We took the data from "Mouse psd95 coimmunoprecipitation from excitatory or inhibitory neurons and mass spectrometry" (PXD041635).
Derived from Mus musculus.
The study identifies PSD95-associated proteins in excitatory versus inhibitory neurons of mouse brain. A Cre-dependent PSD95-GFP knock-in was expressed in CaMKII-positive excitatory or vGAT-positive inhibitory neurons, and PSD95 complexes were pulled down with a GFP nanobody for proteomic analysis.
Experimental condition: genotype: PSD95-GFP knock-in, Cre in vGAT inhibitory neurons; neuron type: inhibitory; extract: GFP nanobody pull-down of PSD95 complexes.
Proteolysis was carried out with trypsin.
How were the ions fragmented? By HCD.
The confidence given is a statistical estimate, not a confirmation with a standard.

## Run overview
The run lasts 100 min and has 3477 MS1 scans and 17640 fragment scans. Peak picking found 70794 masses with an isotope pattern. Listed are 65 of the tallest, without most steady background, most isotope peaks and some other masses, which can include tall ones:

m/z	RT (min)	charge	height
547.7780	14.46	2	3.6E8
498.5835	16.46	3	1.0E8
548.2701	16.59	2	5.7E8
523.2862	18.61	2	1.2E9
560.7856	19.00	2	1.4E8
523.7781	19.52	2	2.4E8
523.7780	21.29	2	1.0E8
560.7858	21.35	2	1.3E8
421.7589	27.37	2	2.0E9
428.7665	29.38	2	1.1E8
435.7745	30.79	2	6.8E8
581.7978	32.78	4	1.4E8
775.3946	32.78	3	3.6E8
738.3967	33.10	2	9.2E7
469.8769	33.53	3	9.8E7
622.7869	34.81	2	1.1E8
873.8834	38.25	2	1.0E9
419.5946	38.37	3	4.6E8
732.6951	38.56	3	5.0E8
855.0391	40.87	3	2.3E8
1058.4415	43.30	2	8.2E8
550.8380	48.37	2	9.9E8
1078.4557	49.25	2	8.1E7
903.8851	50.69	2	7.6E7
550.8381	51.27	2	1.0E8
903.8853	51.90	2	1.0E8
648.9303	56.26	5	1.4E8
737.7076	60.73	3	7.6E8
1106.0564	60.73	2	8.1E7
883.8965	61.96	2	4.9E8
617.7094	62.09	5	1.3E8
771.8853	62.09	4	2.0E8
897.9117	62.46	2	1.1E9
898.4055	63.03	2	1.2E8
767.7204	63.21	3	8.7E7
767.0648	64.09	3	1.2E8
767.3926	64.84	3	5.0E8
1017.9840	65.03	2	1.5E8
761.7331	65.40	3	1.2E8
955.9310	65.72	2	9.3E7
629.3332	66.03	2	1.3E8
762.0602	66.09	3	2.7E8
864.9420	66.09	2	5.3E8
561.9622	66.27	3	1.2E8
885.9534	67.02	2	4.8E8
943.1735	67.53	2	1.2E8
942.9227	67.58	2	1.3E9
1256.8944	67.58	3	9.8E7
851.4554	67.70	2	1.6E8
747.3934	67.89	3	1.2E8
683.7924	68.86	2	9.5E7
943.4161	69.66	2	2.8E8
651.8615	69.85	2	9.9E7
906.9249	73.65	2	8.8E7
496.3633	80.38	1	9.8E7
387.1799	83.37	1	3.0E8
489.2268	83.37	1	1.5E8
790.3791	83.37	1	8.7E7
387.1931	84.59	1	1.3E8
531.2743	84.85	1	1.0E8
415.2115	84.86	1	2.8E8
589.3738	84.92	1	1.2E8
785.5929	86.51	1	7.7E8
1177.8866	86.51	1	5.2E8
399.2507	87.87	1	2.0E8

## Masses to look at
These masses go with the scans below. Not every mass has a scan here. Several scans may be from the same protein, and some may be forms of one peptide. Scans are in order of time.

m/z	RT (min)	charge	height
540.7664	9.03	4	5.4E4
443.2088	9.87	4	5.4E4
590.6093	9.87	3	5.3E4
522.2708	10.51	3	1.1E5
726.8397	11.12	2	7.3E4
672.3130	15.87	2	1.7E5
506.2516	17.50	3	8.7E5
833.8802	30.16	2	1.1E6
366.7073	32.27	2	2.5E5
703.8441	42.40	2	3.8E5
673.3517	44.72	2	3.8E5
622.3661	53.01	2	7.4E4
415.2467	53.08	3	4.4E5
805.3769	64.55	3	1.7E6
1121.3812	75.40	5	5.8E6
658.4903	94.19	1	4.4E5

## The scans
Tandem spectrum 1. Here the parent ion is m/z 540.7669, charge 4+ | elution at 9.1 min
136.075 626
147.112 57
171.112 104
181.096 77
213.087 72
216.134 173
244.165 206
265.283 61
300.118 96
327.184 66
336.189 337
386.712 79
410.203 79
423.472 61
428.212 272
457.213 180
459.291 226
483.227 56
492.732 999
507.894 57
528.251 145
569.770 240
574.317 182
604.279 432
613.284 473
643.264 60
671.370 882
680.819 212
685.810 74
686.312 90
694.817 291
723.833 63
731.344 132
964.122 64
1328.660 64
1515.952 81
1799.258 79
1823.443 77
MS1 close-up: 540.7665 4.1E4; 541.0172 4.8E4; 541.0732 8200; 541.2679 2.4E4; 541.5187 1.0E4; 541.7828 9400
Best candidate: GRQDAGRQDPGSYTPDSKPK 0.99
Source protein: Membrane protein MLC1 (Mlc1, Q8VHK5)
Peak annotations: 147.112 y1, 244.165 y2, 459.291 y4, 574.317 y5, 671.370 y6, 336.189 y6^2+, 386.712 y7^2+, 457.213 b4, 528.251 b5, 492.732 b9^2+, 569.770 b11^2+, 613.284 b12^2+, 694.817 b13^2+, 327.184 y6-18^2+, 604.279 b12-18^2+, 685.810 b13-18^2+, 213.087 internal DP, 216.134 internal SK, 300.118 internal PDS, 428.212 internal PDSK, 136.075 Y immonium, 686.312 b13-18^2+ iso1

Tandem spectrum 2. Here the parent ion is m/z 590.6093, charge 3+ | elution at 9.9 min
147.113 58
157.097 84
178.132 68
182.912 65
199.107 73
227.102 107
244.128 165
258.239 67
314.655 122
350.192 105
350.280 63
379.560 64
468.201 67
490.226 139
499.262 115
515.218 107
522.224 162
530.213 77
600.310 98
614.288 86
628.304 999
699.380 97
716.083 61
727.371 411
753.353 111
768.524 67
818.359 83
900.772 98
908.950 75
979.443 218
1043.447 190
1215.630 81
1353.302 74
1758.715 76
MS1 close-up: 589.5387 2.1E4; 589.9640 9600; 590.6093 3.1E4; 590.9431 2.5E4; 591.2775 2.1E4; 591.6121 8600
Best candidate: IDRNEVPEEQEHM[+15.9949]K 0.90
Source protein: 1-acyl-sn-glycerol-3-phosphate acyltransferase epsilon (Agpat5, Q9D1E8)
Peak annotations: 147.113 y1, 1043.447 y8, 522.224 y8^2+, 499.262 b4, 628.304 b5, 314.655 b5^2+, 727.371 b6, 753.353 y6-64, 979.443 y8-64, 490.226 y8-64^2+, 600.310 a5, 699.380 a6, 199.107 internal PE-28, 227.102 internal PE, 515.218 internal DRNE

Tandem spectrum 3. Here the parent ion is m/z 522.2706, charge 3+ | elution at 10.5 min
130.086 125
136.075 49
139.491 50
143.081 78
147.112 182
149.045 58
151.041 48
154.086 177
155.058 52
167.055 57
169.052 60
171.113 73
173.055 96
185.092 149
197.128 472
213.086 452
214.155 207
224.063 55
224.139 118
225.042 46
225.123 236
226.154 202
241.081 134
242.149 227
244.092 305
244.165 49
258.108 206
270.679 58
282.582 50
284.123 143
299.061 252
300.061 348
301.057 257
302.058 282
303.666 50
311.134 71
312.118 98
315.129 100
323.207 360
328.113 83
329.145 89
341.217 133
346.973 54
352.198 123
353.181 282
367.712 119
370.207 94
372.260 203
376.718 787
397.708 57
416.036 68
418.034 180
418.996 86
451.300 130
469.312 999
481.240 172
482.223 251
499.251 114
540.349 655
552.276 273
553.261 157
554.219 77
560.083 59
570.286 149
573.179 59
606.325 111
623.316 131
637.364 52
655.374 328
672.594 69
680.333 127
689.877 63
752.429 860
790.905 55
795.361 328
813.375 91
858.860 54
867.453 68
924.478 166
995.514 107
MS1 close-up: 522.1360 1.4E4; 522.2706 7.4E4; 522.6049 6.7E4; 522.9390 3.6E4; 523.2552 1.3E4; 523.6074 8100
Best candidate: QLQEAAGDPDAPPKK 0.98
Source protein: Zinc finger TRAF-type-containing protein 1 (Zftraf1, P0DW87)
Peak annotations: 147.112 y1, 372.260 y3, 469.312 y4, 540.349 y5, 270.679 y5^2+, 655.374 y6, 752.429 y7, 376.718 y7^2+, 867.453 y8, 924.478 y9, 995.514 y10, 242.149 b2, 370.207 b3, 499.251 b4, 570.286 b5, 813.375 b8, 130.086 y1-17, 451.300 y4-18, 637.364 y6-18, 367.712 y7-18^2+, 224.139 b2-18, 225.123 b2-17, 352.198 b3-18, 353.181 b3-17, 481.240 b4-18, 482.223 b4-17, 552.276 b5-18, 553.261 b5-17, 623.316 b6-18, 680.333 b7-18, 795.361 b8-18, 214.155 a2, 143.081 internal AA, 173.055 internal GD, 185.092 internal DP-28, 213.086 internal DP, 226.154 internal PK, 244.092 internal AGD, 258.108 internal QE, 284.123 internal PDA, 311.134 internal QEA-18, 315.129 internal AAGD, 323.207 internal PPK, 328.113 internal DPD, 329.145 internal QEA, 606.325 internal PDAPPK

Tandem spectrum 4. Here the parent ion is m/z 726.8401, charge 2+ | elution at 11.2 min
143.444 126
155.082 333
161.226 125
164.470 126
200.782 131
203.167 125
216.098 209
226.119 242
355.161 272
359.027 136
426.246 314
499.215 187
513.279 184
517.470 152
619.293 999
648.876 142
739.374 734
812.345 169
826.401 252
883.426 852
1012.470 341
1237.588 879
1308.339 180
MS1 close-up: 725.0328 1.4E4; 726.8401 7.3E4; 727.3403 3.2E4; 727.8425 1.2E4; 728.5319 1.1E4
Best candidate: SQPGAEGSPESPPGR 0.99
Source protein: Muscarinic acetylcholine receptor M1 (Chrm1, P12657)
Peak annotations: 426.246 y4, 513.279 y5, 739.374 y7, 826.401 y8, 883.426 y9, 1012.470 y10, 1237.588 y13, 619.293 y13^2+, 216.098 b2, 155.082 internal PG, 226.119 internal QP, 355.161 internal PGAE, 499.215 internal PGAEGS

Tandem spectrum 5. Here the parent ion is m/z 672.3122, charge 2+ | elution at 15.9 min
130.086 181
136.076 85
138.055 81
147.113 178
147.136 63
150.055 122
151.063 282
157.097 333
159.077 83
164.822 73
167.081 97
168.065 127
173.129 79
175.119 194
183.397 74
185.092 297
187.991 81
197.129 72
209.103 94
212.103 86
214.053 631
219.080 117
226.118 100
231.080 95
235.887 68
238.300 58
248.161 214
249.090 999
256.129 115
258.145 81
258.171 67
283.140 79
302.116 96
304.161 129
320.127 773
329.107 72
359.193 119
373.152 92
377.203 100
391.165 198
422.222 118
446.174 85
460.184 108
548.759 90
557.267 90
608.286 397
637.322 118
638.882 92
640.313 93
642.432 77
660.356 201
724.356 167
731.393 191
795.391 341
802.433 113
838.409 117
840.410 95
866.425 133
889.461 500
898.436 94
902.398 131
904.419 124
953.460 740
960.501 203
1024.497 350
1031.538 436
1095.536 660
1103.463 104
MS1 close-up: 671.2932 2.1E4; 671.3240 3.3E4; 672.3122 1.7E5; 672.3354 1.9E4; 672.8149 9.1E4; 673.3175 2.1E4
Best candidate: TM[+15.9949]AASAASM[+15.9949]IETK 0.99
Source protein: Ankyrin repeat and SAM domain-containing protein 1A (Anks1a, P59672)
Peak annotations: 147.113 y1, 248.161 y2, 377.203 y3, 637.322 y5, 724.356 y6, 795.391 y7, 866.425 y8, 953.460 y9, 1024.497 y10, 1095.536 y11, 249.090 b2, 320.127 b3, 391.165 b4, 130.086 y1-17, 359.193 y3-18, 660.356 y6-64, 731.393 y7-64, 802.433 y8-64, 889.461 y9-64, 960.501 y10-64, 1031.538 y11-64, 185.092 b2-64, 231.080 b2-18, 256.129 b3-64, 302.116 b3-18, 373.152 b4-18, 460.184 b5-18, 640.313 p-64^2+, 159.077 internal AS, 219.080 internal M[+15.9949]A

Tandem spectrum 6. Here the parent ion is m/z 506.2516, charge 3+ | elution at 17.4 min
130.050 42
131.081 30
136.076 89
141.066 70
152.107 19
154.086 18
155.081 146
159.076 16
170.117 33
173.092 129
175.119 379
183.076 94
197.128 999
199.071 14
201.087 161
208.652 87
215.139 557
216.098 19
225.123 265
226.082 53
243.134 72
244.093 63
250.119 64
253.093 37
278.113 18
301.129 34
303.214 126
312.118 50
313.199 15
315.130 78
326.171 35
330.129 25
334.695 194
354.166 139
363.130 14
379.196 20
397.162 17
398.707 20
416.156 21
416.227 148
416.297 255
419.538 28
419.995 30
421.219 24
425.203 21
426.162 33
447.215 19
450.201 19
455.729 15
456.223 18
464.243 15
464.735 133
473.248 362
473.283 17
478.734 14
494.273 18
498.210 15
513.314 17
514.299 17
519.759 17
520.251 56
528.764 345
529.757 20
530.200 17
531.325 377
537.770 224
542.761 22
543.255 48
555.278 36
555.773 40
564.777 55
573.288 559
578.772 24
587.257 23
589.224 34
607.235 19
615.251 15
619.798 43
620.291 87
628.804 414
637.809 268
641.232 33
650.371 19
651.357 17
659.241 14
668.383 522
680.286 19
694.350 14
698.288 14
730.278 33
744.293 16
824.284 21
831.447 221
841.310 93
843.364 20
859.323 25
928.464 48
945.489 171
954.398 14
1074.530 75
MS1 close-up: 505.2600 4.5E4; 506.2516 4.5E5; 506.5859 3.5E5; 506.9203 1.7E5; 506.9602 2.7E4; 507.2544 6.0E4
Best candidate: ELEAENYHDIKR 0.99
Source protein: Spectrin beta chain, non-erythrocytic 1 (Sptbn1, Q62261)
Peak annotations: 175.119 y1, 303.214 y2, 416.297 y3, 208.652 y3^2+, 531.325 y4, 668.383 y5, 334.695 y5^2+, 831.447 y6, 416.227 y6^2+, 945.489 y7, 473.248 y7^2+, 1074.530 y8, 537.770 y8^2+, 573.288 y9^2+, 637.809 y10^2+, 694.350 y11^2+, 243.134 b2, 513.314 y4-18, 514.299 y4-17, 650.371 y5-18, 651.357 y5-17, 928.464 y7-17, 464.243 y7-18^2+, 464.735 y7-17^2+, 528.764 y8-18^2+, 564.777 y9-17^2+, 628.804 y10-18^2+, 225.123 b2-18, 354.166 b3-18, 425.203 b4-18, 215.139 a2, 173.092 internal EA-28, 183.076 internal EA-18, 201.087 internal EA, 216.098 internal EN-28, 226.082 internal EN-18, 244.093 internal EN, 250.119 internal NY-28, 253.093 internal HD, 278.113 internal NY, 301.129 internal YH, 312.118 internal EAE-18, 315.130 internal AEN, 330.129 internal EAE, 416.156 internal YHD, 494.273 internal HDIK, 530.200 internal NYHD, 136.076 Y immonium

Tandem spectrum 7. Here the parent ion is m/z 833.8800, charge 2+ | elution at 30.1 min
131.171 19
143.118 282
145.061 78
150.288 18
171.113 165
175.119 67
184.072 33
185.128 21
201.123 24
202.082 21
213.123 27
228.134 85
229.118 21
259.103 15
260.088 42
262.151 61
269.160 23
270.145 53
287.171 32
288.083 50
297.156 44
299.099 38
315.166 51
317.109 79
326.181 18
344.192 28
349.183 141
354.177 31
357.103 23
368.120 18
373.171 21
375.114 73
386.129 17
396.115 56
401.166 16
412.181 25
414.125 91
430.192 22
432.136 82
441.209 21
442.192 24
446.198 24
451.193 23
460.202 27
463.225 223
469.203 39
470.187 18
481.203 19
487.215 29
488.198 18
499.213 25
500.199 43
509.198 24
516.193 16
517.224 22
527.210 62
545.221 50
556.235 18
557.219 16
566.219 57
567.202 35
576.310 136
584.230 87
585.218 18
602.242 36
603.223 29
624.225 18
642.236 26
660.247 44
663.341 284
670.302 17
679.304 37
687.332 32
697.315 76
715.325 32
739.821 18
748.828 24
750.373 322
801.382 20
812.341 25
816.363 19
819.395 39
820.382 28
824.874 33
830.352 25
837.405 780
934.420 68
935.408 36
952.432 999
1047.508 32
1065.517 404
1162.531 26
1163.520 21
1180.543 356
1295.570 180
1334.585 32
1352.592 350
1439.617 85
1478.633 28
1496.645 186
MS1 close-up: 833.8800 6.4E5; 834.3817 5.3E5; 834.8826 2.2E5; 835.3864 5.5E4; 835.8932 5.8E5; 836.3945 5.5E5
Best candidate: GLGSGDDLDSSSLNSSR 0.99
Source protein: E3 ubiquitin-protein ligase RNF34 (Rnf34, Q99KR6)
Peak annotations: 175.119 y1, 262.151 y2, 349.183 y3, 463.225 y4, 576.310 y5, 663.341 y6, 750.373 y7, 837.405 y8, 952.432 y9, 1065.517 y10, 1180.543 y11, 1295.570 y12, 1352.592 y13, 1439.617 y14, 1496.645 y15, 748.828 y15^2+, 171.113 b2, 228.134 b3, 315.166 b4, 487.215 b6, 602.242 b7, 715.325 b8, 830.352 b9, 446.198 y4-17, 819.395 y8-18, 820.382 y8-17, 934.420 y9-18, 935.408 y9-17, 1047.508 y10-18, 1162.531 y11-18, 1163.520 y11-17, 1334.585 y13-18, 1478.633 y15-18, 739.821 y15-18^2+, 297.156 b4-18, 354.177 b5-18, 469.203 b6-18, 584.230 b7-18, 697.315 b8-18, 812.341 b9-18, 143.118 a2, 287.171 a4, 687.332 a8, 824.874 p-18^2+, 145.061 internal GS, 184.072 internal NS-18, 201.123 internal SL, 202.082 internal NS, 229.118 internal DL, 260.088 internal SGD, 288.083 internal GDD, 317.109 internal GSGD, 375.114 internal SGDD, 401.166 internal GDDL

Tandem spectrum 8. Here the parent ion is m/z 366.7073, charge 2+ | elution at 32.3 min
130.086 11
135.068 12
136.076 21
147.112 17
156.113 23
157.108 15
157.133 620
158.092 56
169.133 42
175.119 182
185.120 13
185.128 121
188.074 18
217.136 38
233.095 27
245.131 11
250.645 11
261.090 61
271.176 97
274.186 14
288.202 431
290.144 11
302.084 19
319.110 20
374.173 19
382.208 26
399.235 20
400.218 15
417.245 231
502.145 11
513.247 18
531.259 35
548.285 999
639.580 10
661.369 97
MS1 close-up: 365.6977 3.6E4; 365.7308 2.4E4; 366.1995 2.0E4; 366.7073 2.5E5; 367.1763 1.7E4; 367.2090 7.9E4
Best candidate: ALLC[+57.0215]AGK 0.70
Source protein: Bone morphogenetic protein 3 (Bmp3, A0A0G2JEU2), if the peptide is right
Peak annotations: 147.112 y1, 548.285 y5, 661.369 y6, 185.128 b2, 130.086 y1-17, 531.259 y5-17, 157.133 a2

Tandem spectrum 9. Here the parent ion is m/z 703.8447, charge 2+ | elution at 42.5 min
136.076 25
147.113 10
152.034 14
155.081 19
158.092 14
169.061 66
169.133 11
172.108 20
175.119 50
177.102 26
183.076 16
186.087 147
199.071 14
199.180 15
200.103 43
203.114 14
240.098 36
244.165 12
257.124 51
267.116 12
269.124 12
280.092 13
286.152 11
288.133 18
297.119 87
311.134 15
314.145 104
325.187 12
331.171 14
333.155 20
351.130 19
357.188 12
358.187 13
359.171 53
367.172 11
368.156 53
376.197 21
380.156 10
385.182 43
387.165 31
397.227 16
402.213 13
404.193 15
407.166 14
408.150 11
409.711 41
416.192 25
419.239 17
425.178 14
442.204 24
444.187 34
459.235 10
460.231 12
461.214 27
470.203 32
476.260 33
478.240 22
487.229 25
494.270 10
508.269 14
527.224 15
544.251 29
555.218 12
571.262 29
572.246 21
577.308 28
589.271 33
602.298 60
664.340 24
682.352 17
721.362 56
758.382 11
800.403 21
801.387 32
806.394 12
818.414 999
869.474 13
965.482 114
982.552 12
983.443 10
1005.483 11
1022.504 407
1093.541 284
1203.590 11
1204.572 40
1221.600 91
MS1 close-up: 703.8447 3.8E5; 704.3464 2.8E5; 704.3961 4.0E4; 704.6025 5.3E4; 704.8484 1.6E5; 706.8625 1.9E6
Best candidate: GQQAGFPGSTGPFR 0.99
Source protein: E3 ubiquitin-protein ligase RNF34 (Rnf34, Q99KR6)
Peak annotations: 175.119 y1, 419.239 y3, 476.260 y4, 577.308 y5, 664.340 y6, 721.362 y7, 818.414 y8, 409.711 y8^2+, 965.482 y9, 1022.504 y10, 1093.541 y11, 1221.600 y12, 186.087 b2, 314.145 b3, 385.182 b4, 442.204 b5, 589.271 b6, 402.213 y3-17, 459.235 y4-17, 800.403 y8-18, 801.387 y8-17, 1005.483 y10-17, 1203.590 y12-18, 1204.572 y12-17, 602.298 y12-18^2+, 169.061 b2-17, 297.119 b3-17, 367.172 b4-18, 368.156 b4-17, 425.178 b5-17, 571.262 b6-18, 572.246 b6-17, 158.092 a2, 286.152 a3, 357.188 a4, 155.081 internal PG, 172.108 internal QA-28, 200.103 internal QA, 257.124 internal QQ, 359.171 internal GFPG, 404.193 internal QAGF

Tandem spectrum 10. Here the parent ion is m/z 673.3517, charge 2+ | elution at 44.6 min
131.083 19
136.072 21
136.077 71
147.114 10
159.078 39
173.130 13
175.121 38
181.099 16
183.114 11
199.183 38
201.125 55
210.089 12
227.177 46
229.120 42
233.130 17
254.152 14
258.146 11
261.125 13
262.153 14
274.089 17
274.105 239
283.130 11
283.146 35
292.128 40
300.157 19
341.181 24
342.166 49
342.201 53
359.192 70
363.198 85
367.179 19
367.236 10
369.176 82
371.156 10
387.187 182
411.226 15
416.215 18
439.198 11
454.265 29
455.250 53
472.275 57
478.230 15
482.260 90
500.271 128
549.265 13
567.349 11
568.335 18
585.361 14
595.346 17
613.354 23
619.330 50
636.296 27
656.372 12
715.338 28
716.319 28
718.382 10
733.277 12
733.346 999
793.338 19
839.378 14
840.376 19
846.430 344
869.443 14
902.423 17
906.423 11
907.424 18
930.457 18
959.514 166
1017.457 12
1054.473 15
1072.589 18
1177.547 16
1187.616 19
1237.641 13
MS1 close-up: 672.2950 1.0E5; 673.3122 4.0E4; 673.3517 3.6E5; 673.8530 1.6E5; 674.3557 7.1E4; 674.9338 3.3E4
Best candidate: SADLLLPSADTSR 0.99
Source protein: Ankyrin repeat and SAM domain-containing protein 1A (Anks1a, P59672)
Peak annotations: 175.121 y1, 262.153 y2, 363.198 y3, 478.230 y4, 549.265 y5, 636.296 y6, 733.346 y7, 367.179 y7^2+, 846.430 y8, 959.514 y9, 1072.589 y10, 1187.616 y11, 159.078 b2, 274.105 b3, 387.187 b4, 500.271 b5, 613.354 b6, 715.338 y7-18, 716.319 y7-17, 369.176 b4-18, 482.260 b5-18, 595.346 b6-18, 131.083 a2, 359.192 a4, 472.275 a5, 585.361 a6, 227.177 internal LL, 300.157 internal ADL, 342.201 internal DLL, 371.156 internal PSAD

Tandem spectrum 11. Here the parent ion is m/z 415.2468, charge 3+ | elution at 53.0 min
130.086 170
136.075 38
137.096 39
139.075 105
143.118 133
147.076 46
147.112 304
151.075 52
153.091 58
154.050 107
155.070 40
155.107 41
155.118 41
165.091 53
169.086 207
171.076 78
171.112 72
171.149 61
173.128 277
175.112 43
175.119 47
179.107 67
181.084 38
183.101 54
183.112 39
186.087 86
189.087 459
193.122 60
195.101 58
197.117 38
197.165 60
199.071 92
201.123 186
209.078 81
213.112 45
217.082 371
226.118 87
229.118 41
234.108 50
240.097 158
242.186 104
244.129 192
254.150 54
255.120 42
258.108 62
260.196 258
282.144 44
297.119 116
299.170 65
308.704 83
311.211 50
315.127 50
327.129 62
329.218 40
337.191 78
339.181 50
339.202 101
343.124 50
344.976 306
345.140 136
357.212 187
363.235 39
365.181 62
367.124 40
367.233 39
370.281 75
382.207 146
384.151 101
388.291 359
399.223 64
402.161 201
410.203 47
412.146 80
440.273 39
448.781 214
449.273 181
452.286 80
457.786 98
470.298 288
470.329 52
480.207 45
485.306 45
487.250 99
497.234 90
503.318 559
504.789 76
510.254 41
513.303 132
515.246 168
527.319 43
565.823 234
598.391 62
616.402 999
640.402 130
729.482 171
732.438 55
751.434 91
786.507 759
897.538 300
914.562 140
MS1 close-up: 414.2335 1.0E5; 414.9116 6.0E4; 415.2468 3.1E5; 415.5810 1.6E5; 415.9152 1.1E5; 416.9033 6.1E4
Best candidate: LSEQGILDKLK 0.99
Source protein: Glutamate receptor 3 (Gria3, Q9Z2W9)
Peak annotations: 147.112 y1, 260.196 y2, 388.291 y3, 503.318 y4, 616.402 y5, 308.704 y5^2+, 729.482 y6, 786.507 y7, 914.562 y8, 457.786 y8^2+, 565.823 y10^2+, 201.123 b2, 515.246 b5, 130.086 y1-17, 242.186 y2-18, 370.281 y3-18, 485.306 y4-18, 598.391 y5-18, 897.538 y8-17, 448.781 y8-18^2+, 449.273 y8-17^2+, 513.303 y9-18^2+, 183.112 b2-18, 497.234 b5-18, 173.128 a2, 487.250 a5, 143.118 internal GI-28, 171.112 internal GI, 186.087 internal QG, 189.087 internal SE-28, 199.071 internal SE-18, 217.082 internal SE, 229.118 internal LD, 240.097 internal EQ-18, 244.129 internal DK, 258.108 internal EQ, 297.119 internal EQG-18, 299.170 internal QGI, 315.127 internal EQG, 327.129 internal SEQ-18, 345.140 internal SEQ, 357.212 internal LDK, 399.223 internal GILD, 402.161 internal SEQG, 470.298 internal ILDK

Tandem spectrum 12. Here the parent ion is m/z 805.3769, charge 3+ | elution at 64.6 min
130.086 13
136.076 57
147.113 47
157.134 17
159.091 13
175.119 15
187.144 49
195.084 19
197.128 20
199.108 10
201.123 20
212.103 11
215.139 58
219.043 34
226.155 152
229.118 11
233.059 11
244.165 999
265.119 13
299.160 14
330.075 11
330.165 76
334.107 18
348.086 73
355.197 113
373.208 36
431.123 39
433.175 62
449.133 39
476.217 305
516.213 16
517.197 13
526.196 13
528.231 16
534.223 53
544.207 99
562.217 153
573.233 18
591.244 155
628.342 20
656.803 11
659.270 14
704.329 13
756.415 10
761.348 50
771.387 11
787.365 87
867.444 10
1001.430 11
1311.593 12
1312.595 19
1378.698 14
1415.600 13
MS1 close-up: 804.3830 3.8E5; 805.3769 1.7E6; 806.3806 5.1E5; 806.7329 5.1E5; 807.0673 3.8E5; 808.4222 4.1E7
Best candidate: no confident match

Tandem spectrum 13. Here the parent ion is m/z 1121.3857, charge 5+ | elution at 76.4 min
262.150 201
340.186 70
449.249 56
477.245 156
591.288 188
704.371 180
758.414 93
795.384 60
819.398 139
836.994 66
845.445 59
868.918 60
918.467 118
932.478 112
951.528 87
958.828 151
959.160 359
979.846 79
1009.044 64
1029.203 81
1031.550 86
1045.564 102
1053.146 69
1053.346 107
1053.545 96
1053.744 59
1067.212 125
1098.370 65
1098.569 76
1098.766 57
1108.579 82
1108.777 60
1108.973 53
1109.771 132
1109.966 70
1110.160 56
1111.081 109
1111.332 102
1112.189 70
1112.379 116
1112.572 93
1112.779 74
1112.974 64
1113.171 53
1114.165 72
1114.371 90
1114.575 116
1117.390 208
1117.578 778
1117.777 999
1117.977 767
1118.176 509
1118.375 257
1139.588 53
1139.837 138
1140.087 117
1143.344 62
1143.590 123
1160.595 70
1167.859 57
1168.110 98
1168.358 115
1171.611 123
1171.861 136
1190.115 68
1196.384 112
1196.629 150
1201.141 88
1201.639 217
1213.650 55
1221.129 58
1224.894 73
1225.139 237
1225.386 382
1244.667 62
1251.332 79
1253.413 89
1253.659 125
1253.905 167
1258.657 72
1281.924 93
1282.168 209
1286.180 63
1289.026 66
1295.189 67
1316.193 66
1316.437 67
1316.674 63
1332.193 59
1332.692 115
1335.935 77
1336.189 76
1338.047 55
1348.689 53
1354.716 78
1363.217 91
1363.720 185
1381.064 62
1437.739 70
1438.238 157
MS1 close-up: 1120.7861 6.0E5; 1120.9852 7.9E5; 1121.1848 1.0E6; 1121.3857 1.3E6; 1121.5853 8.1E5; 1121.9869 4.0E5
Best candidate: unknown

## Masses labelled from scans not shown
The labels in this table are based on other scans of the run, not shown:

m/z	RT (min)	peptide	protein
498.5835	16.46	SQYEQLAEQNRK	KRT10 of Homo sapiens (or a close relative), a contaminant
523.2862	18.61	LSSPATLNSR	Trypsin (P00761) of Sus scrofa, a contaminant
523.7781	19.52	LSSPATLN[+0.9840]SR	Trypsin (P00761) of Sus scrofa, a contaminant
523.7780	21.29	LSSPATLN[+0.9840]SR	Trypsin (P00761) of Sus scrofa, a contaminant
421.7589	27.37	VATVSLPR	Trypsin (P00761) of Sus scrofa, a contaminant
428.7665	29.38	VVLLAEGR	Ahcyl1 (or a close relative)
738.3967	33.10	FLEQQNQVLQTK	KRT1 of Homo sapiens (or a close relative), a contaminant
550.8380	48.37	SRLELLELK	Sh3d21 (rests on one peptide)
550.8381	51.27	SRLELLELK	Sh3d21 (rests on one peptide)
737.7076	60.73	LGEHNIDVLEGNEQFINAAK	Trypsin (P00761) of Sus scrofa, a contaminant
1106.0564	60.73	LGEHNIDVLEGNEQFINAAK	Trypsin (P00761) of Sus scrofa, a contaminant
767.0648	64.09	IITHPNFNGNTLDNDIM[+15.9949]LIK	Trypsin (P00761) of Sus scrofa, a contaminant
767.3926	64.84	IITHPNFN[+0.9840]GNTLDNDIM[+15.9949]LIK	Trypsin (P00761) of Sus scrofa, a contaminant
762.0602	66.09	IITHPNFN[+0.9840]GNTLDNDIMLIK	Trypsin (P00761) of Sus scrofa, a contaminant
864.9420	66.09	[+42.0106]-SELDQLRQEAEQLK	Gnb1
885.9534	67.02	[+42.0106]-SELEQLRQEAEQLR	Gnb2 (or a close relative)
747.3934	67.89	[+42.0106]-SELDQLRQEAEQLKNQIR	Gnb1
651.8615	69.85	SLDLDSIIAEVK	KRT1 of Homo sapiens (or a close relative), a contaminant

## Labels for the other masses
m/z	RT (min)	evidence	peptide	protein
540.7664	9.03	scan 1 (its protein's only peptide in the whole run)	GRQDAGRQDPGSYTPDSKPK	Mlc1 (rests on one peptide)
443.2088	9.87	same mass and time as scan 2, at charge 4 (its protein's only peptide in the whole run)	IDRNEVPEEQEHM[+15.9949]K	Agpat5 (rests on one peptide)
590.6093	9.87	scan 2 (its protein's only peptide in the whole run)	IDRNEVPEEQEHM[+15.9949]K	Agpat5 (rests on one peptide)
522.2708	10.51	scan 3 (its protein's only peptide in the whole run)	QLQEAAGDPDAPPKK	Zftraf1 (rests on one peptide)
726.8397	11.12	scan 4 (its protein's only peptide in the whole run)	SQPGAEGSPESPPGR	Chrm1 (rests on one peptide)
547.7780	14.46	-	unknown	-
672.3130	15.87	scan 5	TM[+15.9949]AASAASM[+15.9949]IETK	Anks1a
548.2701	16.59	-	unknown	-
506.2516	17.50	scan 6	ELEAENYHDIKR	Sptbn1
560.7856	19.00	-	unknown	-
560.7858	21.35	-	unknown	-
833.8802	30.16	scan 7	GLGSGDDLDSSSLNSSR	Rnf34
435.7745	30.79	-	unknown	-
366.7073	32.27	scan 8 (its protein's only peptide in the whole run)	ALLC[+57.0215]AGK (uncertain)	Bmp3, if the peptide is right (rests on one peptide)
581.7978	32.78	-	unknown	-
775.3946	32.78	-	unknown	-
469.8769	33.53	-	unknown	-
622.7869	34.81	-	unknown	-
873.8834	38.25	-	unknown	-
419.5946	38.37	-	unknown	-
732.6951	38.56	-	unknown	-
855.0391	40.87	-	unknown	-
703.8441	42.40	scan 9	GQQAGFPGSTGPFR	Rnf34
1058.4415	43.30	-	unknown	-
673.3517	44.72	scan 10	SADLLLPSADTSR	Anks1a
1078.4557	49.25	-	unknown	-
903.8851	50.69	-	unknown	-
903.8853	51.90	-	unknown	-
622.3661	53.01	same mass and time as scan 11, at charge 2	LSEQGILDKLK	Gria3
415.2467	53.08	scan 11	LSEQGILDKLK	Gria3
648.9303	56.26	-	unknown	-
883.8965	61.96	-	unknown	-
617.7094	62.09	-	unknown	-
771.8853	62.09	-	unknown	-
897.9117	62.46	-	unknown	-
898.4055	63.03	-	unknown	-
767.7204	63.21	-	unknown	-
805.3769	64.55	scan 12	unknown	-
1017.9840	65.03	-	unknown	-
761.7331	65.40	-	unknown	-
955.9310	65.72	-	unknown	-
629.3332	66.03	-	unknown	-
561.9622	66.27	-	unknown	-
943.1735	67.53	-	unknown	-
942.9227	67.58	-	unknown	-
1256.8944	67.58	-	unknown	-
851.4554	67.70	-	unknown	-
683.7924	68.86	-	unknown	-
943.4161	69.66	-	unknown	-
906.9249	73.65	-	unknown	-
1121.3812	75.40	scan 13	unknown	-
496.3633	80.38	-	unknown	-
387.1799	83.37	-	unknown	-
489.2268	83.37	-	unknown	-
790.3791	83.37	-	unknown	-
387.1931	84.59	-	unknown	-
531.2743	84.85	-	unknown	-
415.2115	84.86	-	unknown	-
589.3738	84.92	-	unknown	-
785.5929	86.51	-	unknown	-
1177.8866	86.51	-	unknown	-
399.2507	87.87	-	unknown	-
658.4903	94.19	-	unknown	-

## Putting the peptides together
- Scans 5 and 10: 2 peptides of Ankyrin repeat and SAM domain-containing protein 1A (Anks1a, P59672). These scans cover residues 886-898 and 1089-1101 of its 1150 residues.
- Scans 7 and 9: 2 peptides of E3 ubiquitin-protein ligase RNF34 (Rnf34, Q99KR6). These scans cover residues 27-40 and 152-168 of its 376 residues.